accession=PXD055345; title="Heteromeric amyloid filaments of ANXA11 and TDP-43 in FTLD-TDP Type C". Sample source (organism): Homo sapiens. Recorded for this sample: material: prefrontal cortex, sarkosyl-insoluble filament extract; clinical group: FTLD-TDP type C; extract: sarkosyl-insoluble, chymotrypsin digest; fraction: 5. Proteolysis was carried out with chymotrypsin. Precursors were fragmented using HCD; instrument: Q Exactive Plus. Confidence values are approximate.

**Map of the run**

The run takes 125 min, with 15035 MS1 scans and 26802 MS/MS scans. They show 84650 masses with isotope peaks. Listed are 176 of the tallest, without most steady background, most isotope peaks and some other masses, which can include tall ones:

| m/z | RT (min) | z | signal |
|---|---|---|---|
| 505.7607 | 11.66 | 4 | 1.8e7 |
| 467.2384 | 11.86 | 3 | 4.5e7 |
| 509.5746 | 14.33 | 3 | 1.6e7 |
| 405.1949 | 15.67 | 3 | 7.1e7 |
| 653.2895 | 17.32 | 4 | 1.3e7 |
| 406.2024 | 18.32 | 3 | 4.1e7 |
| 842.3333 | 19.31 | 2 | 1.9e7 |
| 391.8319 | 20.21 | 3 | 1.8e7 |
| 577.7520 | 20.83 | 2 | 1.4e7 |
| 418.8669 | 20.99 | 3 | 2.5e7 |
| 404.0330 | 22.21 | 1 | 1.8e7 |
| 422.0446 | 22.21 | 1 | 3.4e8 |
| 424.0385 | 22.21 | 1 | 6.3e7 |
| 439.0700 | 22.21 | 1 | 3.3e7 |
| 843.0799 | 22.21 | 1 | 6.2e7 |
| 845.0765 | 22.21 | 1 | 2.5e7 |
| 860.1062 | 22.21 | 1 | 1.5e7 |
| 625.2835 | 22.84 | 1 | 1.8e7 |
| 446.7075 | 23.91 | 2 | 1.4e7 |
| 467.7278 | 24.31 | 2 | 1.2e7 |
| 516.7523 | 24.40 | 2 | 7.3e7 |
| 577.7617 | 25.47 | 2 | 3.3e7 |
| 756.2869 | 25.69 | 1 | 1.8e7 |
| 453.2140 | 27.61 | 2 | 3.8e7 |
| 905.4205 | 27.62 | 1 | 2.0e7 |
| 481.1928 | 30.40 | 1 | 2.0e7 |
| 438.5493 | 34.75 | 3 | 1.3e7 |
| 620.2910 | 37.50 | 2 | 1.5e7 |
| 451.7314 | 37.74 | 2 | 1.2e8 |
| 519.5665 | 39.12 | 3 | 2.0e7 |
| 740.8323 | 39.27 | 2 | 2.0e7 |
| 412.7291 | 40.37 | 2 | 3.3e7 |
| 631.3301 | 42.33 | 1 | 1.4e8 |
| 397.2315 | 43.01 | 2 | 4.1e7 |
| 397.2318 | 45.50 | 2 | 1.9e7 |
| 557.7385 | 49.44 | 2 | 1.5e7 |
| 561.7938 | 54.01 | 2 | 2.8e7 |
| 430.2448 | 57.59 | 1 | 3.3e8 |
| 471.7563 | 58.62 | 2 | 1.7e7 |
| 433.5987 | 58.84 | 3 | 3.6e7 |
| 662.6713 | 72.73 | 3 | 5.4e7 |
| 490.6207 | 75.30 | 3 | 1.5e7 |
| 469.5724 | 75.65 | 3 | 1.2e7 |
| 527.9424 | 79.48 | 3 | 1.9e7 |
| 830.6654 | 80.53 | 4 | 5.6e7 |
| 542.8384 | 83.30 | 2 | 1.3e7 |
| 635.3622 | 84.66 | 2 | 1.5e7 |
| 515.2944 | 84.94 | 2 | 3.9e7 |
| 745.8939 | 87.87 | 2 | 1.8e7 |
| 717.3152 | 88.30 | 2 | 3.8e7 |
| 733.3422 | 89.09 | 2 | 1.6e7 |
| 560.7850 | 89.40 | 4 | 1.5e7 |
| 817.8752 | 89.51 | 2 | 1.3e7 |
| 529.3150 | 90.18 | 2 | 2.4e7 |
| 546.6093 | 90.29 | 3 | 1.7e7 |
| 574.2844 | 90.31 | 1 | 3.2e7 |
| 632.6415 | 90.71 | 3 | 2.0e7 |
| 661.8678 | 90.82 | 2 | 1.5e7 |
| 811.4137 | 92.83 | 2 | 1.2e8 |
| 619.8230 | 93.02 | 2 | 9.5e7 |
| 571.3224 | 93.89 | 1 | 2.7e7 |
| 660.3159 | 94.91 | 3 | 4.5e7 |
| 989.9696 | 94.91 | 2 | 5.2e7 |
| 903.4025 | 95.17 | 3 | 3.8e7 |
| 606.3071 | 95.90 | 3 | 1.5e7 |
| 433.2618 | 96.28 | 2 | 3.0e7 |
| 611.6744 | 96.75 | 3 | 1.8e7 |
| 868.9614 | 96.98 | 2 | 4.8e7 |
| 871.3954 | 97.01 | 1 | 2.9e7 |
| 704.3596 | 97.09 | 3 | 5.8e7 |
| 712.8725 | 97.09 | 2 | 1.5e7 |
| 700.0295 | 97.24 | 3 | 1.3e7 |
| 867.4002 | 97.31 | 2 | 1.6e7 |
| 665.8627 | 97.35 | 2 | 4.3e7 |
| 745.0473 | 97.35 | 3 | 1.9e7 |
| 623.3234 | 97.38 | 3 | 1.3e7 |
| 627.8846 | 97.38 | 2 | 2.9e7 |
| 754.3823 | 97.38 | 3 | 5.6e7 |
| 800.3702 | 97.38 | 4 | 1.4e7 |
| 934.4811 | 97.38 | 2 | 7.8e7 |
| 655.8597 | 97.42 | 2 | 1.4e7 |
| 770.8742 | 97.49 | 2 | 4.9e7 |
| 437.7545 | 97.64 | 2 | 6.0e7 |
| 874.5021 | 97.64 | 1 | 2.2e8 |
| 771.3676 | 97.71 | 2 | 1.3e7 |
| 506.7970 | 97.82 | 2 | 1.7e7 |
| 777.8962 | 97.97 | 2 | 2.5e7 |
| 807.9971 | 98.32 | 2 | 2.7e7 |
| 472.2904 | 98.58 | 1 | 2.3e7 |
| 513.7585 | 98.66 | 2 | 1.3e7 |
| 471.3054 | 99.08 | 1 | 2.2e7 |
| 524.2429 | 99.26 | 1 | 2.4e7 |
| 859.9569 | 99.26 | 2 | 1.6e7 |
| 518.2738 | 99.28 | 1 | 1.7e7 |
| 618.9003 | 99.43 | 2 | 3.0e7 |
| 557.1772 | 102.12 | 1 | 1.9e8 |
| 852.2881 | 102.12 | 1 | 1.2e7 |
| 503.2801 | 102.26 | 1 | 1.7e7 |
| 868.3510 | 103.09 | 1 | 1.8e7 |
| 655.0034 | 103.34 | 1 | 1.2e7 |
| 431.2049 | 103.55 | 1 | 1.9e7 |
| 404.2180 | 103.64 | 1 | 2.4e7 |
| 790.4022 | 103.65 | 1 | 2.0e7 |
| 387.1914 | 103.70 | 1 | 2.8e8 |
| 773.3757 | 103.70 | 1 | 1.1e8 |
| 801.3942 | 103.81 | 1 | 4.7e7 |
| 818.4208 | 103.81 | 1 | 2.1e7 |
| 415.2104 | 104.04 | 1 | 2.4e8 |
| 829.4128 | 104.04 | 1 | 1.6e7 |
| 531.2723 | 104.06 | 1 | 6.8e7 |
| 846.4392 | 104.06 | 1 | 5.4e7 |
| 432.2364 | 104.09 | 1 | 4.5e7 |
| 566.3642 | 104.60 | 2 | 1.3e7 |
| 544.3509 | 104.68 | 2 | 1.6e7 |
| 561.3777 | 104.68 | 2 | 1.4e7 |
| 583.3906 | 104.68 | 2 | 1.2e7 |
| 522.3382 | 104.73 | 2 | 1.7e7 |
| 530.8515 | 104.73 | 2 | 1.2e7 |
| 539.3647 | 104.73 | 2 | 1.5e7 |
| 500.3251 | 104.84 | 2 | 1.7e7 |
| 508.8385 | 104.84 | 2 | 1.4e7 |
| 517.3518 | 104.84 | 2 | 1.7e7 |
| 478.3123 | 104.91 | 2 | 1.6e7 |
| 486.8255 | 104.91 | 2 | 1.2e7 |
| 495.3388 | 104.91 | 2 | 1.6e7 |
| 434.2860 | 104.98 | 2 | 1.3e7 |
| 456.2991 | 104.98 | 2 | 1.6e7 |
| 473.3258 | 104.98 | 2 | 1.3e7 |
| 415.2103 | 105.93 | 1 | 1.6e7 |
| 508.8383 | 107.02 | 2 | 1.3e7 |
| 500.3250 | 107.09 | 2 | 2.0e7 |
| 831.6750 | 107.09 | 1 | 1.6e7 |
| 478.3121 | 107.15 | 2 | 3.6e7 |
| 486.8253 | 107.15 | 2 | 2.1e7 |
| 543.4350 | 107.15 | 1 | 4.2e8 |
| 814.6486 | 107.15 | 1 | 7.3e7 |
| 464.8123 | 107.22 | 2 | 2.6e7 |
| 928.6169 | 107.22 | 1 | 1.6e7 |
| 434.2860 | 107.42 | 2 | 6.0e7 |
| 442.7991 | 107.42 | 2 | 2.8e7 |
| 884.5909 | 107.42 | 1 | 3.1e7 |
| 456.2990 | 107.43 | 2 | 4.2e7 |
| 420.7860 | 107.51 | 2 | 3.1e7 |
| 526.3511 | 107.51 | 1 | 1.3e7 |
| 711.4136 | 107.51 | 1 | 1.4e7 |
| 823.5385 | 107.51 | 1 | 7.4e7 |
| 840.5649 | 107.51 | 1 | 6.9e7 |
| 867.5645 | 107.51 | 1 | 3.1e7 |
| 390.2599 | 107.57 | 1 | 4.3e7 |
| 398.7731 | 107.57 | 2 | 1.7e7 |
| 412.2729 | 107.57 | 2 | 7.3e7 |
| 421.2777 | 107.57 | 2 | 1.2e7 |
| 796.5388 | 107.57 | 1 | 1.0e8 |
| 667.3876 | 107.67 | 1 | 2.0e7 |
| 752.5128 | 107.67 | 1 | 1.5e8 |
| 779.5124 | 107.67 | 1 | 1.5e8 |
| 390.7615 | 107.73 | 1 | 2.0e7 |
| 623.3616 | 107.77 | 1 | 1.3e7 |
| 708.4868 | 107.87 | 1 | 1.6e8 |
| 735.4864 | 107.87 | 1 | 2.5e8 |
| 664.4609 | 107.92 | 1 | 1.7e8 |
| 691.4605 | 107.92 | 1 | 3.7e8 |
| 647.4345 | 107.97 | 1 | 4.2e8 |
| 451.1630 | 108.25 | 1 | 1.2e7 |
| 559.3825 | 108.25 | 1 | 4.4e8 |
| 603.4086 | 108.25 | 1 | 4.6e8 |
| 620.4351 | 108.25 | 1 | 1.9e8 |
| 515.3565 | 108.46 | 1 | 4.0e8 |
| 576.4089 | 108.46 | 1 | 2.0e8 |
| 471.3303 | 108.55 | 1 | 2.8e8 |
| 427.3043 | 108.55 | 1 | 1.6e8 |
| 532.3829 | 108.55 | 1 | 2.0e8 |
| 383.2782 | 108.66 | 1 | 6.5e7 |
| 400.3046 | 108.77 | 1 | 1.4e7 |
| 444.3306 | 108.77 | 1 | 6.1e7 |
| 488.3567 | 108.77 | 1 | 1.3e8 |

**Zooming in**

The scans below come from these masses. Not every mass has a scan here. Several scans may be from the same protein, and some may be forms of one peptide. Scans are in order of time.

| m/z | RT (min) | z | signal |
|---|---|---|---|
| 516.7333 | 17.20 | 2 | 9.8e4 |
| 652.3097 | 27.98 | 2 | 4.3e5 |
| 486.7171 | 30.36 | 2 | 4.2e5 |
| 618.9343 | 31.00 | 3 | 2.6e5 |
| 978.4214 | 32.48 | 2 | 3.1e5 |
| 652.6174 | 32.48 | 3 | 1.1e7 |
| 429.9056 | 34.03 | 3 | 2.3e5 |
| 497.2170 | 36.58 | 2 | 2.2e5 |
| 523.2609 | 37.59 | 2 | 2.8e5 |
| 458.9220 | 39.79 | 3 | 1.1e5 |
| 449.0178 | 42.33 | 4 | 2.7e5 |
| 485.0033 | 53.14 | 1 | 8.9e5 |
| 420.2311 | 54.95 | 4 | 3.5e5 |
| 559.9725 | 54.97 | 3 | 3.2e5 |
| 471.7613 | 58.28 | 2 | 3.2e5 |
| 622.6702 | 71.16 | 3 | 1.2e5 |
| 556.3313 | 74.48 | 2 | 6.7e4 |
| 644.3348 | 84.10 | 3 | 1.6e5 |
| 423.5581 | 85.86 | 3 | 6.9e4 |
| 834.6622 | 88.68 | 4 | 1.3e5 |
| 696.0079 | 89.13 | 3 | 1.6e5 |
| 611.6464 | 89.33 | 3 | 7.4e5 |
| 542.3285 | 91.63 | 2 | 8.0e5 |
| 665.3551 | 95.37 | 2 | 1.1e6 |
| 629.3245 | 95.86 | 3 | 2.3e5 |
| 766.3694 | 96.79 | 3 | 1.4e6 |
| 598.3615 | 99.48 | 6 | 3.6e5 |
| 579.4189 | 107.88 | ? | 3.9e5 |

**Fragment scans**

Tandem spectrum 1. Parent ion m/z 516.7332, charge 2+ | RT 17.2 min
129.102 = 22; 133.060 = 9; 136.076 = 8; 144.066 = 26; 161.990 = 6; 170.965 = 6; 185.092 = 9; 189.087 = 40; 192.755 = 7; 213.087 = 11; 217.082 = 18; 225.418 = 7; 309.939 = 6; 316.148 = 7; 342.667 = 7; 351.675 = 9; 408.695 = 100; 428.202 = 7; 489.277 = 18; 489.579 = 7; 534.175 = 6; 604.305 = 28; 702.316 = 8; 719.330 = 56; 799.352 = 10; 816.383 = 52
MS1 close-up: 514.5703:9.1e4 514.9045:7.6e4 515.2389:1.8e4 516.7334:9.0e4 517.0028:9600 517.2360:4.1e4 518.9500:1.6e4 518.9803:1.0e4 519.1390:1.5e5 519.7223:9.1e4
Marked peaks:
ion	m/z
y1	133.060
int PD-CO	185.092
a2	189.087
int PD	213.087
b2	217.082
int DSI	316.148
y7++	408.695
y4	489.277
y5	604.305
y6	719.330
y7-NH3	799.352
y7	816.383
Candidates, best first:
- DTPDDSIRN (99%)
Source protein: 4-aminobutyrate aminotransferase, mitochondrial (ABAT, P80404)

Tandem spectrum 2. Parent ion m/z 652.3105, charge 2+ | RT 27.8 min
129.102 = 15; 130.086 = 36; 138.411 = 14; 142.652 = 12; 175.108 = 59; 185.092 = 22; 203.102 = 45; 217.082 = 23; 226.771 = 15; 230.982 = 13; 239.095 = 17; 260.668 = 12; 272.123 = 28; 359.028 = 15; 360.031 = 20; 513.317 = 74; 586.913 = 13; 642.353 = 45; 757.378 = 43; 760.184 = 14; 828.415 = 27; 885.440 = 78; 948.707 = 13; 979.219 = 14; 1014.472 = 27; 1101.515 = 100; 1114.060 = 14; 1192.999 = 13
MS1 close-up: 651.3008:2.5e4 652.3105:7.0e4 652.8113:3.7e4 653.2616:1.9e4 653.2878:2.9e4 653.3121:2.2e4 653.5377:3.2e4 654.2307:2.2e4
Marked peaks:
ion	m/z
a2	175.108
b2-H2O	185.092
b2	203.102
int SE	217.082
b3-H2O	272.123
y4	513.317
y5	642.353
y6	757.378
y7	828.415
y8	885.440
y9	1014.472
y10	1101.515
Candidates, best first:
- TTSEGADEPQRL (99%)
Source protein: Galactokinase (GALK1, P51570)

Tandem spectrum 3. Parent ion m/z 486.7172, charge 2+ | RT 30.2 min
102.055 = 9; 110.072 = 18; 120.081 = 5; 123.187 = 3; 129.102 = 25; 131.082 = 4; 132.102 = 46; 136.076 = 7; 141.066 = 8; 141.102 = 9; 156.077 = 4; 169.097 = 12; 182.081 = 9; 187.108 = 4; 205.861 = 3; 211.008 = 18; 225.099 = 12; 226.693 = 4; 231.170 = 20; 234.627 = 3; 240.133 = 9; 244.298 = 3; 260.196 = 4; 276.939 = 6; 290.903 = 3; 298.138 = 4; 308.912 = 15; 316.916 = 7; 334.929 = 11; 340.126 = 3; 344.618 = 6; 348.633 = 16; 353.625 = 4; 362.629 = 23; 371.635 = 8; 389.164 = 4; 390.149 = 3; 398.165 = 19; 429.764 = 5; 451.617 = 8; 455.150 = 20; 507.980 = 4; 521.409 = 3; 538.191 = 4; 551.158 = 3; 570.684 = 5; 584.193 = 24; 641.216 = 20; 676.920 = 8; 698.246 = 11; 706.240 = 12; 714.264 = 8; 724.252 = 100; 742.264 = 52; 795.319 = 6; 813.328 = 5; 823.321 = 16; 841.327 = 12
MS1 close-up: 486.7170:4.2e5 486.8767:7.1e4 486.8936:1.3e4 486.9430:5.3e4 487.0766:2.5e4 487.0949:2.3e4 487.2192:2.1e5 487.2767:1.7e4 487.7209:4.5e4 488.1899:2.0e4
Marked peaks:
ion	m/z
imm(E)	102.055
imm(H)	110.072
y1	132.102
b2	225.099
y2	231.170
b3	340.126
b7-H2O++	362.629
b7++	371.635
b4	455.150
b5	584.193
b6	641.216
a7	714.264
b7-H2O	724.252
b7	742.264
b8-H2O	823.321
b8	841.327
Candidates, best first:
- HSDDEGTVL (99%)
Source protein: AH receptor-interacting protein (AIP, O00170)

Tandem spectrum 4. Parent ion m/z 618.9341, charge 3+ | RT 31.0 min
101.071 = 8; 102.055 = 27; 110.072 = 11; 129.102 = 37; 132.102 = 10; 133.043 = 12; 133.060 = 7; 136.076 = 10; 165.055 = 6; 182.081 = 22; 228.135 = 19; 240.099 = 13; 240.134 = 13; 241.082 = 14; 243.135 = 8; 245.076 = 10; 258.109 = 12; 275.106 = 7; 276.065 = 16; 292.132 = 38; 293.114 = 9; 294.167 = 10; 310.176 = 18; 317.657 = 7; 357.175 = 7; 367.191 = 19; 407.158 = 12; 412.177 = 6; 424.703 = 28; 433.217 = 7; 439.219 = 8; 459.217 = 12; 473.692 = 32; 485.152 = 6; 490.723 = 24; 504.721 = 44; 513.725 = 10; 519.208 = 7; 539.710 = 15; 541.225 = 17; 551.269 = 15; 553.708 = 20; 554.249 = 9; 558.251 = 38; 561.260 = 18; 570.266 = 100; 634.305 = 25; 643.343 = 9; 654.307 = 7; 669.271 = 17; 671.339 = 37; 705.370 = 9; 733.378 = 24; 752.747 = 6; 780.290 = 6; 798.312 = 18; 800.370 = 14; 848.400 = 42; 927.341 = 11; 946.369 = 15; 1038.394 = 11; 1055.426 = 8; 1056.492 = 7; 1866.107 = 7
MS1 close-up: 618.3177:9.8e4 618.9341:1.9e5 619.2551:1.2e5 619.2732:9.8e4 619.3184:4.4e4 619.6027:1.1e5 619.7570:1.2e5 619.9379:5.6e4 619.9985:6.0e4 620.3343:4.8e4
Marked peaks:
ion	m/z
imm(Q)	101.071
imm(E)	102.055
imm(Y)	136.076
y1	182.081
y2	310.176
b4-H2O	412.177
y3	439.219
y8-H2O++	519.208
b5-NH3	541.225
y4	554.249
b5	558.251
a6	643.343
b6-NH3	654.307
y5	669.271
b6	671.339
y6-H2O	780.290
y6	798.312
b7	800.370
y7	927.341
y8-NH3	1038.394
y8	1055.426
Candidates, best first:
- KDGEQIEQEEDDEKY (99%)
Source protein: Neural cell adhesion molecule 1 (NCAM1, P13591)

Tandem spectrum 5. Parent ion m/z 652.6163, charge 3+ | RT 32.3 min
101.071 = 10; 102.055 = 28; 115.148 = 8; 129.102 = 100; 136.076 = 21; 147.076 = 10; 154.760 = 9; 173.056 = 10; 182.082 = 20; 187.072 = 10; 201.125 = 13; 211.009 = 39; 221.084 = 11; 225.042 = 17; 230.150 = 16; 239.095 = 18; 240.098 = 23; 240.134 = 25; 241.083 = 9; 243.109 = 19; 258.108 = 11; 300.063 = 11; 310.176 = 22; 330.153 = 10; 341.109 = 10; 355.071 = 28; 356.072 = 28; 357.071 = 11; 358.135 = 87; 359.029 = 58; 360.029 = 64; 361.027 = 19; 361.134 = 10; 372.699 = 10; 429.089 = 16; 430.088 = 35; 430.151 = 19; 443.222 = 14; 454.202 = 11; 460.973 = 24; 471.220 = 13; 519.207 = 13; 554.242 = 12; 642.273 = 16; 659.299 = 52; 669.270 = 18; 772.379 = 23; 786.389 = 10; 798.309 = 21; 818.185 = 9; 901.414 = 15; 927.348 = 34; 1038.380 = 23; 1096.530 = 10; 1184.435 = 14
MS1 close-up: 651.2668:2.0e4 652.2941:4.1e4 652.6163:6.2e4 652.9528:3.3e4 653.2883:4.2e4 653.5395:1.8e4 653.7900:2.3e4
Compared with scan 4, this peptide measures about 101.05 Da heavier. Recurring here: that scan's y1, y2, y4, y5, y6 and y7. Shifted by that mass: scan 4's b5 to 659.299 (b6 here), b6 to 772.379 (b7 here), b7 to 901.414 (b8 here).
Marked peaks:
ion	m/z
imm(Q)	101.071
imm(E)	102.055
imm(Y)	136.076
y2-NH3++	147.076
y1	182.082
b2	230.150
y2	310.176
b6++	330.153
y8-H2O++	519.207
y4	554.242
b6-NH3	642.273
b6	659.299
y5	669.270
b7	772.379
y6	798.309
b8	901.414
y7	927.348
y8-NH3	1038.380
Candidates, best first:
- TKDGEQIEQEEDDEKY (99%)
Source protein: Neural cell adhesion molecule 1 (NCAM1, P13591)

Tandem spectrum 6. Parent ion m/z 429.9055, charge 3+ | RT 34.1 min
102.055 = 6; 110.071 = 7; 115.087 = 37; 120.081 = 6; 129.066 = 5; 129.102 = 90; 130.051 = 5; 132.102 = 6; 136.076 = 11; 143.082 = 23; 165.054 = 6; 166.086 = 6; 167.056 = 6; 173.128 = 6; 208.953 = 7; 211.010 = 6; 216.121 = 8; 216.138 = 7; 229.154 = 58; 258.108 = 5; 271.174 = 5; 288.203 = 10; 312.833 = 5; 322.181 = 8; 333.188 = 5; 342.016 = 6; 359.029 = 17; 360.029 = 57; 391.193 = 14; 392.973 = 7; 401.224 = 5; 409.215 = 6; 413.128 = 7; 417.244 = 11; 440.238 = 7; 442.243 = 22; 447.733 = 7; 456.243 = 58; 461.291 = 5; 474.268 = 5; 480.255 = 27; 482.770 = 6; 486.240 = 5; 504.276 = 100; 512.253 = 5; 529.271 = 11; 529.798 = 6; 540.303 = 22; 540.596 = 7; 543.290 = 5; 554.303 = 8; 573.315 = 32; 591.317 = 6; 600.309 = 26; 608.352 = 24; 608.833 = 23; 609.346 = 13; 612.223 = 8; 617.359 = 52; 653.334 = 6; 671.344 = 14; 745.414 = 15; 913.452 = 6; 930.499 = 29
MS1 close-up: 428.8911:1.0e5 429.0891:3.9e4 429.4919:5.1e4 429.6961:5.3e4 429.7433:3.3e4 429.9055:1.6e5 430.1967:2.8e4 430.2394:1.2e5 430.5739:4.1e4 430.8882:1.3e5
Marked peaks:
ion	m/z
imm(E)	102.055
a2	115.087
y1	132.102
b2	143.082
y2-NH3	271.174
y2	288.203
y3	417.244
y4	504.276
y10++	529.798
b6	543.290
y11++	573.315
b7	600.309
y12++	608.833
y5	617.359
b8-H2O	653.334
b8	671.344
y7	745.414
y9	930.499
Candidates, best first:
- AASKGQGALSERL (99%)
Source protein: Receptor expression-enhancing protein 1 (REEP1, Q9H902)

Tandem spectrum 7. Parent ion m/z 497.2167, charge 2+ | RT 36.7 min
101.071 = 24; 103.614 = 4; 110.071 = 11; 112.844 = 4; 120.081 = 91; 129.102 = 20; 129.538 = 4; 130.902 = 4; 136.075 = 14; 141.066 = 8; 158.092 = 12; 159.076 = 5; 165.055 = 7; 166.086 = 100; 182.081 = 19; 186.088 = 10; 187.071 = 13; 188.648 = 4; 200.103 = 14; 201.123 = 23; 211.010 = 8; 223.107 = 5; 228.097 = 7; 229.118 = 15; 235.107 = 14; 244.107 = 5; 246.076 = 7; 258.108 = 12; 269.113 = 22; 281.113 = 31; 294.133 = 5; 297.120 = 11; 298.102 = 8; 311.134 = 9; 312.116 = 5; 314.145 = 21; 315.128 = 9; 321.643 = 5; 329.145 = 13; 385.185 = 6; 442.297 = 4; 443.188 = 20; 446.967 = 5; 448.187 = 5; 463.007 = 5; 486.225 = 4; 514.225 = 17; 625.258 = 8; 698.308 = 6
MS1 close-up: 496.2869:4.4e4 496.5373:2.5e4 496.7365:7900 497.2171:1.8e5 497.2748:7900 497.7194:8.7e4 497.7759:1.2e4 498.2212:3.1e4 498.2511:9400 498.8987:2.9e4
Marked peaks:
ion	m/z
imm(Q)	101.071
imm(F)	120.081
a2	158.092
int AD-CO	159.076
y1	166.086
b2	186.088
int AD	187.071
int AQ	200.103
int QE	258.108
y2	281.113
b3-NH3	297.120
int AQE-H2O	311.134
b3	314.145
int QAD	315.128
int AQE	329.145
b4	443.188
b5	514.225
b6-NH3	625.258
Candidates, best first:
- NAQEAQADF (95%)
Source protein: AH receptor-interacting protein (AIP, O00170)

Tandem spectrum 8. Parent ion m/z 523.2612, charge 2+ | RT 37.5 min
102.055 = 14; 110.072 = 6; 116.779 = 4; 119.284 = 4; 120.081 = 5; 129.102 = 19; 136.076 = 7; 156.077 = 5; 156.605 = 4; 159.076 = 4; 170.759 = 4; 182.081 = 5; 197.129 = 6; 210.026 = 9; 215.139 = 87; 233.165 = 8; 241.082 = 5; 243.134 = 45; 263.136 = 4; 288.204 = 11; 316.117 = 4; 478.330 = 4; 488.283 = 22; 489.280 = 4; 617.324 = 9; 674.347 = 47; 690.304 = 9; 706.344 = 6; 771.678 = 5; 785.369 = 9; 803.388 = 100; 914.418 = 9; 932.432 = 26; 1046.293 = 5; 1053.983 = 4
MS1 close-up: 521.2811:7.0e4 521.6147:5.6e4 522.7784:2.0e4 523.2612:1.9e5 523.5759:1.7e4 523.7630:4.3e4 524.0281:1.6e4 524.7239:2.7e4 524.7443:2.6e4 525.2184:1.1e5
Marked peaks:
ion	m/z
imm(E)	102.055
a2	215.139
b2	243.134
y2	288.204
y4	488.283
y5	617.324
y6	674.347
y7	803.388
b8	914.418
y8	932.432
Candidates, best first:
- LEEGEAERL (99%)
Source protein: Nesprin-1 (SYNE1, Q8NF91)

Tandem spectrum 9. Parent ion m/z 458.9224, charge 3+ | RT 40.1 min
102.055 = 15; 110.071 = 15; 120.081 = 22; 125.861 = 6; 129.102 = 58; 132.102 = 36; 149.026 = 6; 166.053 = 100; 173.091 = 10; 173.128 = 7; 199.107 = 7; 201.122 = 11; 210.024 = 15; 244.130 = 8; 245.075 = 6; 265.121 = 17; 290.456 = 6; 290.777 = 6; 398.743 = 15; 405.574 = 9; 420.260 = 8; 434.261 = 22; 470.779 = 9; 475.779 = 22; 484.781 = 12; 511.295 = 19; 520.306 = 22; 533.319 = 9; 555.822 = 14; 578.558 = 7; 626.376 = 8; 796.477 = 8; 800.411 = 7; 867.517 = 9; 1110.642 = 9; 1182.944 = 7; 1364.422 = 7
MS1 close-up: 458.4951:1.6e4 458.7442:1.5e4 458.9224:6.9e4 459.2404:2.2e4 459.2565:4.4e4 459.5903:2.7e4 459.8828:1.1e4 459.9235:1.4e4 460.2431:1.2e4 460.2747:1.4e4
Marked peaks:
ion	m/z
y1-CH4SO	102.055
y1	166.053
int AT	173.091
y2-CH4SO	201.122
int AAT	244.130
y2	265.121
b8++	398.743
b9++	434.261
b10-H2O++	475.779
b10++	484.781
b11-H2O++	511.295
b11++	520.306
b12++	555.822
b6	626.376
b8	796.477
b9	867.517
b12	1110.642
Candidates, best first:
- GKRGLNVAATAAVM(+15.99) (99%)
Source protein: Receptor expression-enhancing protein 1 (REEP1, Q9H902)

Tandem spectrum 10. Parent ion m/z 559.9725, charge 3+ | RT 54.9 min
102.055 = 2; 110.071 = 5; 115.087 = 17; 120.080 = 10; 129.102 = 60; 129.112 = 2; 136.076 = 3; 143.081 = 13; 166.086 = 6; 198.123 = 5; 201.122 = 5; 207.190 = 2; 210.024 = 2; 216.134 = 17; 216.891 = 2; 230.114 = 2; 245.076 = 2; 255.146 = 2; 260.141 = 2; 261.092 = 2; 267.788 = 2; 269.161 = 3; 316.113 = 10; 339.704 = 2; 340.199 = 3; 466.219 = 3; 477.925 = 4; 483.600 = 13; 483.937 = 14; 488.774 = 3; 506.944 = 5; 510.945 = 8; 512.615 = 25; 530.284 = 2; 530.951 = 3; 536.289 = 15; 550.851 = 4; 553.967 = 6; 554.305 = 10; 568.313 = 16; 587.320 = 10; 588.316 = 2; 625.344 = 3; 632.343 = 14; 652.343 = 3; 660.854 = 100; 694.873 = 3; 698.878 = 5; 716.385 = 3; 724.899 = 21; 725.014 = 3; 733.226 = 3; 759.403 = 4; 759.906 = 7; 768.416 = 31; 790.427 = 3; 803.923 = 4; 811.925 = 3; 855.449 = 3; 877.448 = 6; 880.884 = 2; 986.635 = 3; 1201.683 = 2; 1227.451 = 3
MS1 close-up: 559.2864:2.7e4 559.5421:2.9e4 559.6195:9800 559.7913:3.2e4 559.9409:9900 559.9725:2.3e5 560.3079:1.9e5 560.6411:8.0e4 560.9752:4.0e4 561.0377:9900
Relative to scan 6, this peptide measures about 390.20 Da heavier. Shared peaks include scan 6's b2. Moved by the same mass, divided by the ion's charge: that scan's y10++ to 724.899 (y13++ here), y11++ to 768.416 (y14++ here).
Marked peaks:
ion	m/z
imm(E)	102.055
a2	115.087
imm(F)	120.080
imm(R)	129.112
b2	143.081
y1	166.086
int SK-H2O	198.123
int LS	201.122
int SK	216.134
b3	230.114
y5++	339.704
b4-H2O	340.199
y13+++	483.600
y13+++ iso1	483.937
y14+++	512.615
y15+++	536.289
p-H2O+++	553.967
p-H2O+++ iso1	554.305
y10++	568.313
y11++	632.343
y12-NH3++	652.343
y12++	660.854
y13-NH3++	716.385
y13++	724.899
y14-NH3++	759.906
y14++	768.416
y7-NH3	877.448
Candidates, best first:
- AASKGQGALSERLRSF (99%)
Source protein: Receptor expression-enhancing protein 1 (REEP1, Q9H902)

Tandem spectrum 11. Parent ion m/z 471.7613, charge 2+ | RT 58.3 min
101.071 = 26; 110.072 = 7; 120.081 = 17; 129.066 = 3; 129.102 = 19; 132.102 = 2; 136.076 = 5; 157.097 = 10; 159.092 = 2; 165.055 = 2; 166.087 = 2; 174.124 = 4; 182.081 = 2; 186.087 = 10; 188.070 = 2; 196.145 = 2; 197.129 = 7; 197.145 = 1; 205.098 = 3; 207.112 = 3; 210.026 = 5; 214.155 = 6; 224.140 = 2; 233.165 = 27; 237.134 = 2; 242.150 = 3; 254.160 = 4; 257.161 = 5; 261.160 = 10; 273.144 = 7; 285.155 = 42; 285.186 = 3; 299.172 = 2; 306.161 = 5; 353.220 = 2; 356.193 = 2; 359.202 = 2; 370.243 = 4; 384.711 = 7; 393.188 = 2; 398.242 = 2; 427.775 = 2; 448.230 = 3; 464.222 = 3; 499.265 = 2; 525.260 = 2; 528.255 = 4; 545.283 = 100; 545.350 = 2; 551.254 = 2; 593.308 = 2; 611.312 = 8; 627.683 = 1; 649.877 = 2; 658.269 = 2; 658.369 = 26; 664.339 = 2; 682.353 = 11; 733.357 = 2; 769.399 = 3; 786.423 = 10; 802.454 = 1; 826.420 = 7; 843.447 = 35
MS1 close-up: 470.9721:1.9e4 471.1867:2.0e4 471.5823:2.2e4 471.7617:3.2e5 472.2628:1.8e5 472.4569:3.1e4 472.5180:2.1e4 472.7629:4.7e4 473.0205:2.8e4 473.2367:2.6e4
Marked peaks:
ion	m/z
imm(Q)	101.071
a2	129.102
b2	157.097
imm(W)	159.092
int GQ	186.087
y1	205.098
int QI-CO	214.155
int QI	242.150
int PR	254.160
a3	257.161
y4++	273.144
b3	285.155
int GQI	299.172
a4	370.243
y6-H2O++	384.711
b4	398.242
y3	448.230
y4-NH3	528.255
y4	545.283
y5	658.369
y6-NH3	769.399
y6	786.423
y7-NH3	826.420
y7	843.447
Candidates, best first:
- VGQIPRSW (99%)
Source protein: CUGBP Elav-like family member 2 (CELF2, O95319)

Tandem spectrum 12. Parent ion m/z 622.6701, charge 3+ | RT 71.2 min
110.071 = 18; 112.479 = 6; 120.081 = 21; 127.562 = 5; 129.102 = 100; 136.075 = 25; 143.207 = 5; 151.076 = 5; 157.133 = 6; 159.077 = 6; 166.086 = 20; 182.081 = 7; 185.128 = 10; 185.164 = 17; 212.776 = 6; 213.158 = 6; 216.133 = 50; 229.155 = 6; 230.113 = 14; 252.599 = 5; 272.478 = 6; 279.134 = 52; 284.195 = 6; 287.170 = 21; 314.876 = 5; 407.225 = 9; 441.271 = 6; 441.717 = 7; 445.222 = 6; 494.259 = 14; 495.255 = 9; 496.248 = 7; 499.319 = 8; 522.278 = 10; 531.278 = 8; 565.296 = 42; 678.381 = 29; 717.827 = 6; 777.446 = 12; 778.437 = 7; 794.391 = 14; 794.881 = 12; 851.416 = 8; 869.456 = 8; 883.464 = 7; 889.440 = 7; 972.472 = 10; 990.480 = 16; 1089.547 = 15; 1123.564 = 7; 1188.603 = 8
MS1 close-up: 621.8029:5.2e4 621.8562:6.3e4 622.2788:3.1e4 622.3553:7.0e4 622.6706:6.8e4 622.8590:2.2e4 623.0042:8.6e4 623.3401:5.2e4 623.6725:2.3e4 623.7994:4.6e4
Marked peaks:
ion	m/z
imm(F)	120.081
imm(Y)	136.075
a2	157.133
y1	182.081
b2	185.128
y2	279.134
int VIA	284.195
int ASK	287.170
y3	407.225
b8++	445.222
y4	494.259
y5	565.296
y6	678.381
y7	777.446
b8	889.440
b9-H2O	972.472
b9	990.480
b10	1089.547
b11	1188.603
Candidates, best first:
- IAKFQGEDTVVIASKPY (99%)
Source protein: Kinesin-1 heavy chain (KIF5B, P33176)

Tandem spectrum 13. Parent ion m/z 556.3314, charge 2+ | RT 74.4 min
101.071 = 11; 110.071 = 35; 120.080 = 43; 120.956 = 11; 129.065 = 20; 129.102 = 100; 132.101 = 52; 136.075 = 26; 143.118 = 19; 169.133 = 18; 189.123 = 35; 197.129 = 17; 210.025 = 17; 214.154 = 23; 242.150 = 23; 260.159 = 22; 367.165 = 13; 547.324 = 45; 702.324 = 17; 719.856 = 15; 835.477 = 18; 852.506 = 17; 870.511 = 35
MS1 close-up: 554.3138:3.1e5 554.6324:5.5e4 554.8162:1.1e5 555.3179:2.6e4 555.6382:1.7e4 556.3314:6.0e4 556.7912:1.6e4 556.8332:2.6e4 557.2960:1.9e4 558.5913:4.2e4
Marked peaks:
ion	m/z
a1	101.071
int AG	129.065
y1	132.101
y2	189.123
a2	214.154
b2	242.150
y3	260.159
p-H2O++	547.324
b8-NH3	835.477
b8	852.506
y9	870.511
Candidates, best first:
- QLLGRNAVAGL (90%)
Source protein: 85/88 kDa calcium-independent phospholipase A2 (PLA2G6, O60733)

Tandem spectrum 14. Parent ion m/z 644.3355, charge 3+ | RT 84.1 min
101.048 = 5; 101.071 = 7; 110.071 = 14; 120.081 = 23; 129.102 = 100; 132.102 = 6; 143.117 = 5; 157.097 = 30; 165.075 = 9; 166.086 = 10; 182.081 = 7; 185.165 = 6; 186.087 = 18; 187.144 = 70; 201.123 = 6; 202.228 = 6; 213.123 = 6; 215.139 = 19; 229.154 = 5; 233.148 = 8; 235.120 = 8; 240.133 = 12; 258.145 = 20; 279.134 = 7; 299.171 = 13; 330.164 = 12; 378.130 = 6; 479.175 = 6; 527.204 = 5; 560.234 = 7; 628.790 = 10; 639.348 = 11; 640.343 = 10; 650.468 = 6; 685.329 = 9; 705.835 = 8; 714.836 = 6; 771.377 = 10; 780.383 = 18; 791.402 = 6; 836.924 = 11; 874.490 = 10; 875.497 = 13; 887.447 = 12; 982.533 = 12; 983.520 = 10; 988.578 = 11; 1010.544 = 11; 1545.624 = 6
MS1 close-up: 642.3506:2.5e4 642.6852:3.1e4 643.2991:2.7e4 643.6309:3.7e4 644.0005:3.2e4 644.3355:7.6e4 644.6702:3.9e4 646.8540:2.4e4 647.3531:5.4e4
Marked peaks:
ion	m/z
imm(H)	110.071
imm(F)	120.081
a2	129.102
y1	132.102
b2	157.097
int VT	201.123
y2-H2O	215.139
y2	233.148
int PH	235.120
b3-H2O	240.133
b3	258.145
int TID	330.164
int DFD	378.130
int DFDT	479.175
y6	639.348
y12-H2O++	640.343
y14-H2O++	771.377
y14++	780.383
y15++	836.924
y16++	887.447
y9	982.533
Candidates, best first:
- GVTIDFDTVNKTPHTATL as its M+1 isotope (90%)
Source protein: Glycine--tRNA ligase (GARS1, P41250)

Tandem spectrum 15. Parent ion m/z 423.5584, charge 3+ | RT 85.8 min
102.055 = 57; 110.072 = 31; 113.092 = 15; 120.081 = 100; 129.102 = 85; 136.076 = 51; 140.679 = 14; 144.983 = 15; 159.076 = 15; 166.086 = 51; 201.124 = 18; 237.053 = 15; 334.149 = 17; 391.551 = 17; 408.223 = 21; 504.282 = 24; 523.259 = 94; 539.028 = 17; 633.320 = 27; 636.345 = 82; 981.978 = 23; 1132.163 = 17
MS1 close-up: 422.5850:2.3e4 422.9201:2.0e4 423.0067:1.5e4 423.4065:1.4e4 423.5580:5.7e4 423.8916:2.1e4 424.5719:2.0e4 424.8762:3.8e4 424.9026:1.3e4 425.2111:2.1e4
Marked peaks:
ion	m/z
imm(E)	102.055
imm(F)	120.081
y1	166.086
b4	504.282
y5	523.259
b5	633.320
y6	636.345
Candidates, best first:
- KFDIEIGRGSF (45%)
- KFDIELGRGSF (45%)
Source protein: Serine/threonine-protein kinase WNK2 (WNK2, Q9Y3S1) (or a close relative)

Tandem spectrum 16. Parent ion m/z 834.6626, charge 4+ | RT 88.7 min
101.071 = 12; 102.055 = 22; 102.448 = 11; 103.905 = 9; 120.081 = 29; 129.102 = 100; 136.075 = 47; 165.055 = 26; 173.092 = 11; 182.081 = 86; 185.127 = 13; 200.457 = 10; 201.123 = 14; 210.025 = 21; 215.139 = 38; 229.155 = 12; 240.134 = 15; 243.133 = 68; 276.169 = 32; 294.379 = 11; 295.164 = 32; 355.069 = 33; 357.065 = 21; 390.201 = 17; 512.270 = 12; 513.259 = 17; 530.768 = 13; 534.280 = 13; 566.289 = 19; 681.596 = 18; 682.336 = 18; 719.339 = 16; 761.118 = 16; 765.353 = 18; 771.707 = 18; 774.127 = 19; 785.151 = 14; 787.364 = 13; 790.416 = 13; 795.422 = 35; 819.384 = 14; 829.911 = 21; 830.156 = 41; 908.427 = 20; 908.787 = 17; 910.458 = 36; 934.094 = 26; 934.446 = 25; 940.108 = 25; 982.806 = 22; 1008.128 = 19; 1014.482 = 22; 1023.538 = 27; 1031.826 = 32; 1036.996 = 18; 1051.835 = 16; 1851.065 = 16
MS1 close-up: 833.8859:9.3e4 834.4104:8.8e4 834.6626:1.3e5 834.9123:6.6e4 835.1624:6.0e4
Marked peaks:
ion	m/z
imm(Q)	101.071
imm(E)	102.055
imm(F)	120.081
imm(Y)	136.075
y1	182.081
int SI	201.123
a2	215.139
b2	243.133
int FK	276.169
y2	295.164
b3	390.201
y9++	512.270
b12++	682.336
y7	795.422
p-H2O++++	829.911
p-NH3++++	830.156
y8	910.458
b8	934.446
y9	1023.538
y18++	1036.996
b28+++	1051.835
Candidates, best first:
- IEFKTEADAEKTFEEKQGTEIDGRSISLY as its M+1 isotope (90%)
Source protein: Nucleolin (NCL, P19338)

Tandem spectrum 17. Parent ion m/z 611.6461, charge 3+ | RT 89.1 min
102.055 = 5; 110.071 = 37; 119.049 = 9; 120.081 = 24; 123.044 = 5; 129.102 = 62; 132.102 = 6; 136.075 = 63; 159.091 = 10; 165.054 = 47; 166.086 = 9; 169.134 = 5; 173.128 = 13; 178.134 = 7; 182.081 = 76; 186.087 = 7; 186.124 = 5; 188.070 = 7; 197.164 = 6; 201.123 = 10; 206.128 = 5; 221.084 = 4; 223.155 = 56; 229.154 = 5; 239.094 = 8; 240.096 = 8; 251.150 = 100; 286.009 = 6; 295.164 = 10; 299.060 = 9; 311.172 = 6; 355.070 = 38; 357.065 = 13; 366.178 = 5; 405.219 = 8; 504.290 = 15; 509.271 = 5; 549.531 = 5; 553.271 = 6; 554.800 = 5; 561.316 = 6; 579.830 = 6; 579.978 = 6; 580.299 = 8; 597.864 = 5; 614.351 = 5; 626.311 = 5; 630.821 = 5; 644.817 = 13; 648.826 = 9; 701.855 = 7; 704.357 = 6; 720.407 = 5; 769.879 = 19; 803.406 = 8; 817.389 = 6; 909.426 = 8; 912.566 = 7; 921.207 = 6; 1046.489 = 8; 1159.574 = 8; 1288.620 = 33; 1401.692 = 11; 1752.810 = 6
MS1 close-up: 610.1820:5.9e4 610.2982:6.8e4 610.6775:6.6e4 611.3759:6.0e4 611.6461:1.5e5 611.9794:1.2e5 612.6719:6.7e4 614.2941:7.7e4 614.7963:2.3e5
Marked peaks: none
Candidates, best first: no peptide assigned

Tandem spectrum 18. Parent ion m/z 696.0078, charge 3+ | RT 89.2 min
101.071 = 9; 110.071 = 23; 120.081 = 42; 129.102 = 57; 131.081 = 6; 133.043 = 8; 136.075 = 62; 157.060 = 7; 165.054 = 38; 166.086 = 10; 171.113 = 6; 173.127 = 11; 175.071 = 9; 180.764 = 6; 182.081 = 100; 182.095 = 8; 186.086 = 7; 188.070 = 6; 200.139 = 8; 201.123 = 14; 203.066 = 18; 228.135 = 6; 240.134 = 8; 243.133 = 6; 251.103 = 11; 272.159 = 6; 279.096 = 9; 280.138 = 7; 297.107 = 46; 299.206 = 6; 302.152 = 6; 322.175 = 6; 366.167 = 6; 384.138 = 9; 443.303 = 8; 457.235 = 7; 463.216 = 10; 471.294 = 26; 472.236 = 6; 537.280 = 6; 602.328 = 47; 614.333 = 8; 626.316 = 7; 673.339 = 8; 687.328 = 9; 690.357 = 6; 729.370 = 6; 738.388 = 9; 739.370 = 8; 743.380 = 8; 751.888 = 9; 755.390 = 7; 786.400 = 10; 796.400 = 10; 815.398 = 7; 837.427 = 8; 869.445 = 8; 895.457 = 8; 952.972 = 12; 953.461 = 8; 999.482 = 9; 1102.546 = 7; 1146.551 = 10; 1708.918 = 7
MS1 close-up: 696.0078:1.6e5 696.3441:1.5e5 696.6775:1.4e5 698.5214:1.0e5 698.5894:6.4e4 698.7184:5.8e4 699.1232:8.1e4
Marked peaks:
ion	m/z
imm(Q)	101.071
imm(F)	120.081
imm(Y)	136.075
int AV	171.113
int IS-CO	173.127
int SD-CO	175.071
y1	182.081
int GQ	186.086
b2	200.139
int IS	201.123
int SD	203.066
int TAV	272.159
y2-H2O	279.096
y2	297.107
int AVM	302.152
y3	384.138
b5	471.294
b6	602.328
b14-NH3++	743.380
b14++	751.888
b15-H2O++	786.400
b8-H2O	796.400
b17++	895.457
b18++	952.972
b10	999.482
b11	1146.551
Candidates, best first:
- KATAVMPDGQFKDISLSDY (99%)
Source protein: Peroxiredoxin-1 (PRDX1, Q06830)

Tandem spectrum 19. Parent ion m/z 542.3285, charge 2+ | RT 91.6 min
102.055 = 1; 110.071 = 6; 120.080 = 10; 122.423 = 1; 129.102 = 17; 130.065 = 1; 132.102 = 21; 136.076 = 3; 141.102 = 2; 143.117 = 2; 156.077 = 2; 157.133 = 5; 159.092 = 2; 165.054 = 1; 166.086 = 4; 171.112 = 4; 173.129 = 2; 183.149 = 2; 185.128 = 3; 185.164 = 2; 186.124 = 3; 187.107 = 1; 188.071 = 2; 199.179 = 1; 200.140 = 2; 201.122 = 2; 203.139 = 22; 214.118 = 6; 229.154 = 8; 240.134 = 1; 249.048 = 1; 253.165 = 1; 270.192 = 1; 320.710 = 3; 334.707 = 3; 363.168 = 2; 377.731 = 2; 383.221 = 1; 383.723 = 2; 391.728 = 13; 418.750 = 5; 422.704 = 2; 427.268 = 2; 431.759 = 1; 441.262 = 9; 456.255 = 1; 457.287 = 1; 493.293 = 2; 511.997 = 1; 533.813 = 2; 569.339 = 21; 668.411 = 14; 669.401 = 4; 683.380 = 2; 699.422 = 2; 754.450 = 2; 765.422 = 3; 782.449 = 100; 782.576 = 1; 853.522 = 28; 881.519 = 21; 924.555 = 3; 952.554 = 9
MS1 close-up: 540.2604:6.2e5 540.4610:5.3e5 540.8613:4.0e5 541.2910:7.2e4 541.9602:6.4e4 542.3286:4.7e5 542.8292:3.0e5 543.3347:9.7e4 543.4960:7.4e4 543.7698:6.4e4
Marked peaks:
ion	m/z
y1	132.102
int VA-CO	143.117
int VA	171.112
y2-H2O	185.128
int VN-CO	186.124
y2	203.139
int VN	214.118
b2-NH3	253.165
b2	270.192
b6++	334.707
b7++	391.728
b8++	441.262
int RALD	456.255
p-NH3++	533.813
b5	569.339
b6	668.411
a7	754.450
b7-NH3	765.422
b7	782.449
a8	853.522
b8	881.519
a9	924.555
b9	952.554
Candidates, best first:
- LRALDVNVAL (99%)
Source protein: Retinol-binding protein 1 (RBP1, P09455)

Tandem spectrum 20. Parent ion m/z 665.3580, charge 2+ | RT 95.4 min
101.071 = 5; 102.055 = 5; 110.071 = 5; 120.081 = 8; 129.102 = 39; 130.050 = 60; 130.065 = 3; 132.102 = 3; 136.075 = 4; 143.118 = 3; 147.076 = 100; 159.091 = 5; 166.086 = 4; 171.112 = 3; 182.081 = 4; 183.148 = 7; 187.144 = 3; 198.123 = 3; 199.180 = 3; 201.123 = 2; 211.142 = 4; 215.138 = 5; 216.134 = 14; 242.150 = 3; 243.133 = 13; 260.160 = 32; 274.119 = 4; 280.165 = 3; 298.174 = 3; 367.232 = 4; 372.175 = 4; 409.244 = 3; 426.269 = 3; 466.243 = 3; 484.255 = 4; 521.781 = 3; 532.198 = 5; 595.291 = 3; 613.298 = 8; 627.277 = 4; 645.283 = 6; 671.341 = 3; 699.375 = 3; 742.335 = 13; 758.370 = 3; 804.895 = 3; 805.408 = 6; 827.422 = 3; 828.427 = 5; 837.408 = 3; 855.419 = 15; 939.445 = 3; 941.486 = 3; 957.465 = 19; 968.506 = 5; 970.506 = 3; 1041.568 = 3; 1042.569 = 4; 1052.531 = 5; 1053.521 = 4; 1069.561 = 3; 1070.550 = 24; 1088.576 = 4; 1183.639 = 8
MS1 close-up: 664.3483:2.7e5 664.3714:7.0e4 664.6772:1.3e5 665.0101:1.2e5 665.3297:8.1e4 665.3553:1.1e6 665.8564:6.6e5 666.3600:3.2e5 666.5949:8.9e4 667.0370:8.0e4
Marked peaks:
ion	m/z
imm(Q)	101.071
imm(E)	102.055
y1-NH3	130.050
y1	147.076
imm(W)	159.091
int PI-CO	183.148
b2-H2O	198.123
int IS	201.123
int PI	211.142
b2	216.134
y2-H2O	242.150
y2-NH3	243.133
y2	260.160
int SW	274.119
int PIS-H2O	280.165
int PIS	298.174
int EEL	372.175
b4-NH3	409.244
b4	426.269
int PISW	484.255
int SWEE	532.198
int PISWE	613.298
b6	699.375
int PISWEE	742.335
b7	828.427
b8	957.465
b9-H2O	1052.531
b9-NH3	1053.521
b9	1070.550
b10	1183.639
Candidates, best first:
- SKPISWEELLQ (98%)
Source protein: Striatin-interacting protein 1 (STRIP1, Q5VSL9)

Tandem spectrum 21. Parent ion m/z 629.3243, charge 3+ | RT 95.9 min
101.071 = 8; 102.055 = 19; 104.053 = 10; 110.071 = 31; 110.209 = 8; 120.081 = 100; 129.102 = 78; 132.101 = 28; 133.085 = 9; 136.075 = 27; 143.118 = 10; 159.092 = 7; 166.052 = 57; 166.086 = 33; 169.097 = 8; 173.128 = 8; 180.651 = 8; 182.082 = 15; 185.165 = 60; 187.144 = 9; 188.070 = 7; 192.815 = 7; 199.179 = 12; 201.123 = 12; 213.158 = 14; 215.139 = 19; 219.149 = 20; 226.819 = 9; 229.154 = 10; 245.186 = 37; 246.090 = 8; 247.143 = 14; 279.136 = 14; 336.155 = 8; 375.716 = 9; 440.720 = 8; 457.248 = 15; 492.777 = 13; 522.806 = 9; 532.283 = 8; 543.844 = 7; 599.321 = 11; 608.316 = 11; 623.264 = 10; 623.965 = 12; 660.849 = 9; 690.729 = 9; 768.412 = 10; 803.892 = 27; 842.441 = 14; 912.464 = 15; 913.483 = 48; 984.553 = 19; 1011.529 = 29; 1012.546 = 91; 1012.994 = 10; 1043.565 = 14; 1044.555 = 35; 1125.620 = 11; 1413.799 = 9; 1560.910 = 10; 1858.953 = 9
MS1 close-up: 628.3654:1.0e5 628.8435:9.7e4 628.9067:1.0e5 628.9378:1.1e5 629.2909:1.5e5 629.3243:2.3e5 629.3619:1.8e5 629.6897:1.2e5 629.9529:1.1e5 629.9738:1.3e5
Marked peaks: none
Candidates, best first: no reliable match

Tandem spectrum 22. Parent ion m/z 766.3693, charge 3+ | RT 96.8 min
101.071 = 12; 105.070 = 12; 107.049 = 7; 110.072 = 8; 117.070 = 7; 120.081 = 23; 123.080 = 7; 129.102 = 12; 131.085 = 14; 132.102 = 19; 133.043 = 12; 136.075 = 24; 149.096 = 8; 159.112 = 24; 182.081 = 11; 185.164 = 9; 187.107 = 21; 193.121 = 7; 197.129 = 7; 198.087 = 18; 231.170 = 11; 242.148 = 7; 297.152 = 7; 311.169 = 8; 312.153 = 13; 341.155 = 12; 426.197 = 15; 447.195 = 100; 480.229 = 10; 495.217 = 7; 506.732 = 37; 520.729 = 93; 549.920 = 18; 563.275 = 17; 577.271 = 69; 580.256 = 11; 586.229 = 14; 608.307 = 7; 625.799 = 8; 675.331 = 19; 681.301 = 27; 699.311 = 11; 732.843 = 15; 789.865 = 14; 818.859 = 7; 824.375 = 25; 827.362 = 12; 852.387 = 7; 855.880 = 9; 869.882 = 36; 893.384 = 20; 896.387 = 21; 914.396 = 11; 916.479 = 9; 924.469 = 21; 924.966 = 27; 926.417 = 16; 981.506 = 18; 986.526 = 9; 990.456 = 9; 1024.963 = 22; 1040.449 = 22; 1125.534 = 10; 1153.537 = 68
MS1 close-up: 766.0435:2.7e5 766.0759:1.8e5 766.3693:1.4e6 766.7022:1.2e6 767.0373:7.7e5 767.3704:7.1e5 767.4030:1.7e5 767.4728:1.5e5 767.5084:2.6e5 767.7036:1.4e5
Marked peaks:
ion	m/z
imm(Q)	101.071
imm(H)	110.072
imm(F)	120.081
y1	132.102
imm(C(cam))	133.043
int SV-CO	159.112
int SV	187.107
int PV	197.129
y2	231.170
int LQ	242.148
int PVD	312.153
b6++	341.155
int PVDN	426.197
b8++	447.195
b4	480.229
b9++	520.729
b10++	577.271
int PVDNC(+57.02)	586.229
b11++	625.799
b12++	675.331
b6	681.301
int PVDNC(+57.02)L	699.311
b13++	732.843
b14++	789.865
b15++	869.882
b8	893.384
b16++	926.417
b17++	990.456
b18-H2O++	1024.963
b9	1040.449
a10	1125.534
b10	1153.537
Candidates, best first:
- DRAHSNPDFLPVDNC(+57.02)LQSVL (99%)
Source protein: Striatin-interacting protein 1 (STRIP1, Q5VSL9)

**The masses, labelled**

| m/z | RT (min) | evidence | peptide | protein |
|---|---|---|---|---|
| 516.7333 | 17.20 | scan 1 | DTPDDSIRN | ABAT |
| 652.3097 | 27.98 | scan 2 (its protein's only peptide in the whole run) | TTSEGADEPQRL | GALK1 (rests on one peptide) |
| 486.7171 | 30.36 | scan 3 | HSDDEGTVL | AIP |
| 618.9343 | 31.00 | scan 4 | KDGEQIEQEEDDEKY | NCAM1 |
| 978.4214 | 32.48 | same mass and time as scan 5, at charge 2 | TKDGEQIEQEEDDEKY | NCAM1 |
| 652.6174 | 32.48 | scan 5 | TKDGEQIEQEEDDEKY | NCAM1 |
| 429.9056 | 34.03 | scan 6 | AASKGQGALSERL | REEP1 |
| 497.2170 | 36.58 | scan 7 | NAQEAQADF | AIP |
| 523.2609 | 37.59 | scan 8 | LEEGEAERL | SYNE1 |
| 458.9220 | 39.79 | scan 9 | GKRGLNVAATAAVM(+15.99) | REEP1 |
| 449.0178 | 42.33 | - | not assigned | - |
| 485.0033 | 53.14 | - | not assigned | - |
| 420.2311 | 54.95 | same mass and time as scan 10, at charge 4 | AASKGQGALSERLRSF | REEP1 |
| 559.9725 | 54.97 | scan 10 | AASKGQGALSERLRSF | REEP1 |
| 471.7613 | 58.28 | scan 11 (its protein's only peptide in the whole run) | VGQIPRSW | CELF2 (rests on one peptide) |
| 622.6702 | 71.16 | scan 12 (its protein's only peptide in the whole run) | IAKFQGEDTVVIASKPY | KIF5B (rests on one peptide) |
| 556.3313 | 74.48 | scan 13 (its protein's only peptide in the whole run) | QLLGRNAVAGL | PLA2G6 (rests on one peptide) |
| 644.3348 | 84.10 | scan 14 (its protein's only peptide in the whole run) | GVTIDFDTVNKTPHTATL as its M+1 isotope | GARS1 (rests on one peptide) |
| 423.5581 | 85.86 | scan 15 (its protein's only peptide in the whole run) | KFDIEIGRGSF (I or L uncertain) | WNK2 (or a close relative) (rests on one peptide) |
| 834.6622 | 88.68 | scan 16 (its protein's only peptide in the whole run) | IEFKTEADAEKTFEEKQGTEIDGRSISLY as its M+1 isotope | NCL (rests on one peptide) |
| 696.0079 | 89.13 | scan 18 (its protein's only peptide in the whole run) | KATAVMPDGQFKDISLSDY | PRDX1 (rests on one peptide) |
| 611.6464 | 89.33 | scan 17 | not assigned | - |
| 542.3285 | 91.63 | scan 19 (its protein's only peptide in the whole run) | LRALDVNVAL | RBP1 (rests on one peptide) |
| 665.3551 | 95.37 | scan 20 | SKPISWEELLQ | STRIP1 |
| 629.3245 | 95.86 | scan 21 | not assigned | - |
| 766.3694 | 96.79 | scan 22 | DRAHSNPDFLPVDNC(+57.02)LQSVL | STRIP1 |
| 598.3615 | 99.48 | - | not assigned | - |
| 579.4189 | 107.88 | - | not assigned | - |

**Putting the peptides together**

- Scans 3 and 7: 2 peptides of AH receptor-interacting protein (AIP, O00170). These scans cover residues 42-50 and 280-288 of its 330 residues.
- Scans 4 and 5: 2 peptides of Neural cell adhesion molecule 1 (NCAM1, P13591). These scans cover residues 248-263 of its 858 residues.
- Scans 6, 9 and 10: 3 peptides of Receptor expression-enhancing protein 1 (REEP1, Q9H902). These scans cover residues 122-151 of its 201 residues.
- Scans 20 and 22: 2 peptides of Striatin-interacting protein 1 (STRIP1, Q5VSL9). These scans cover residues 784-803 and 827-837 of its 837 residues.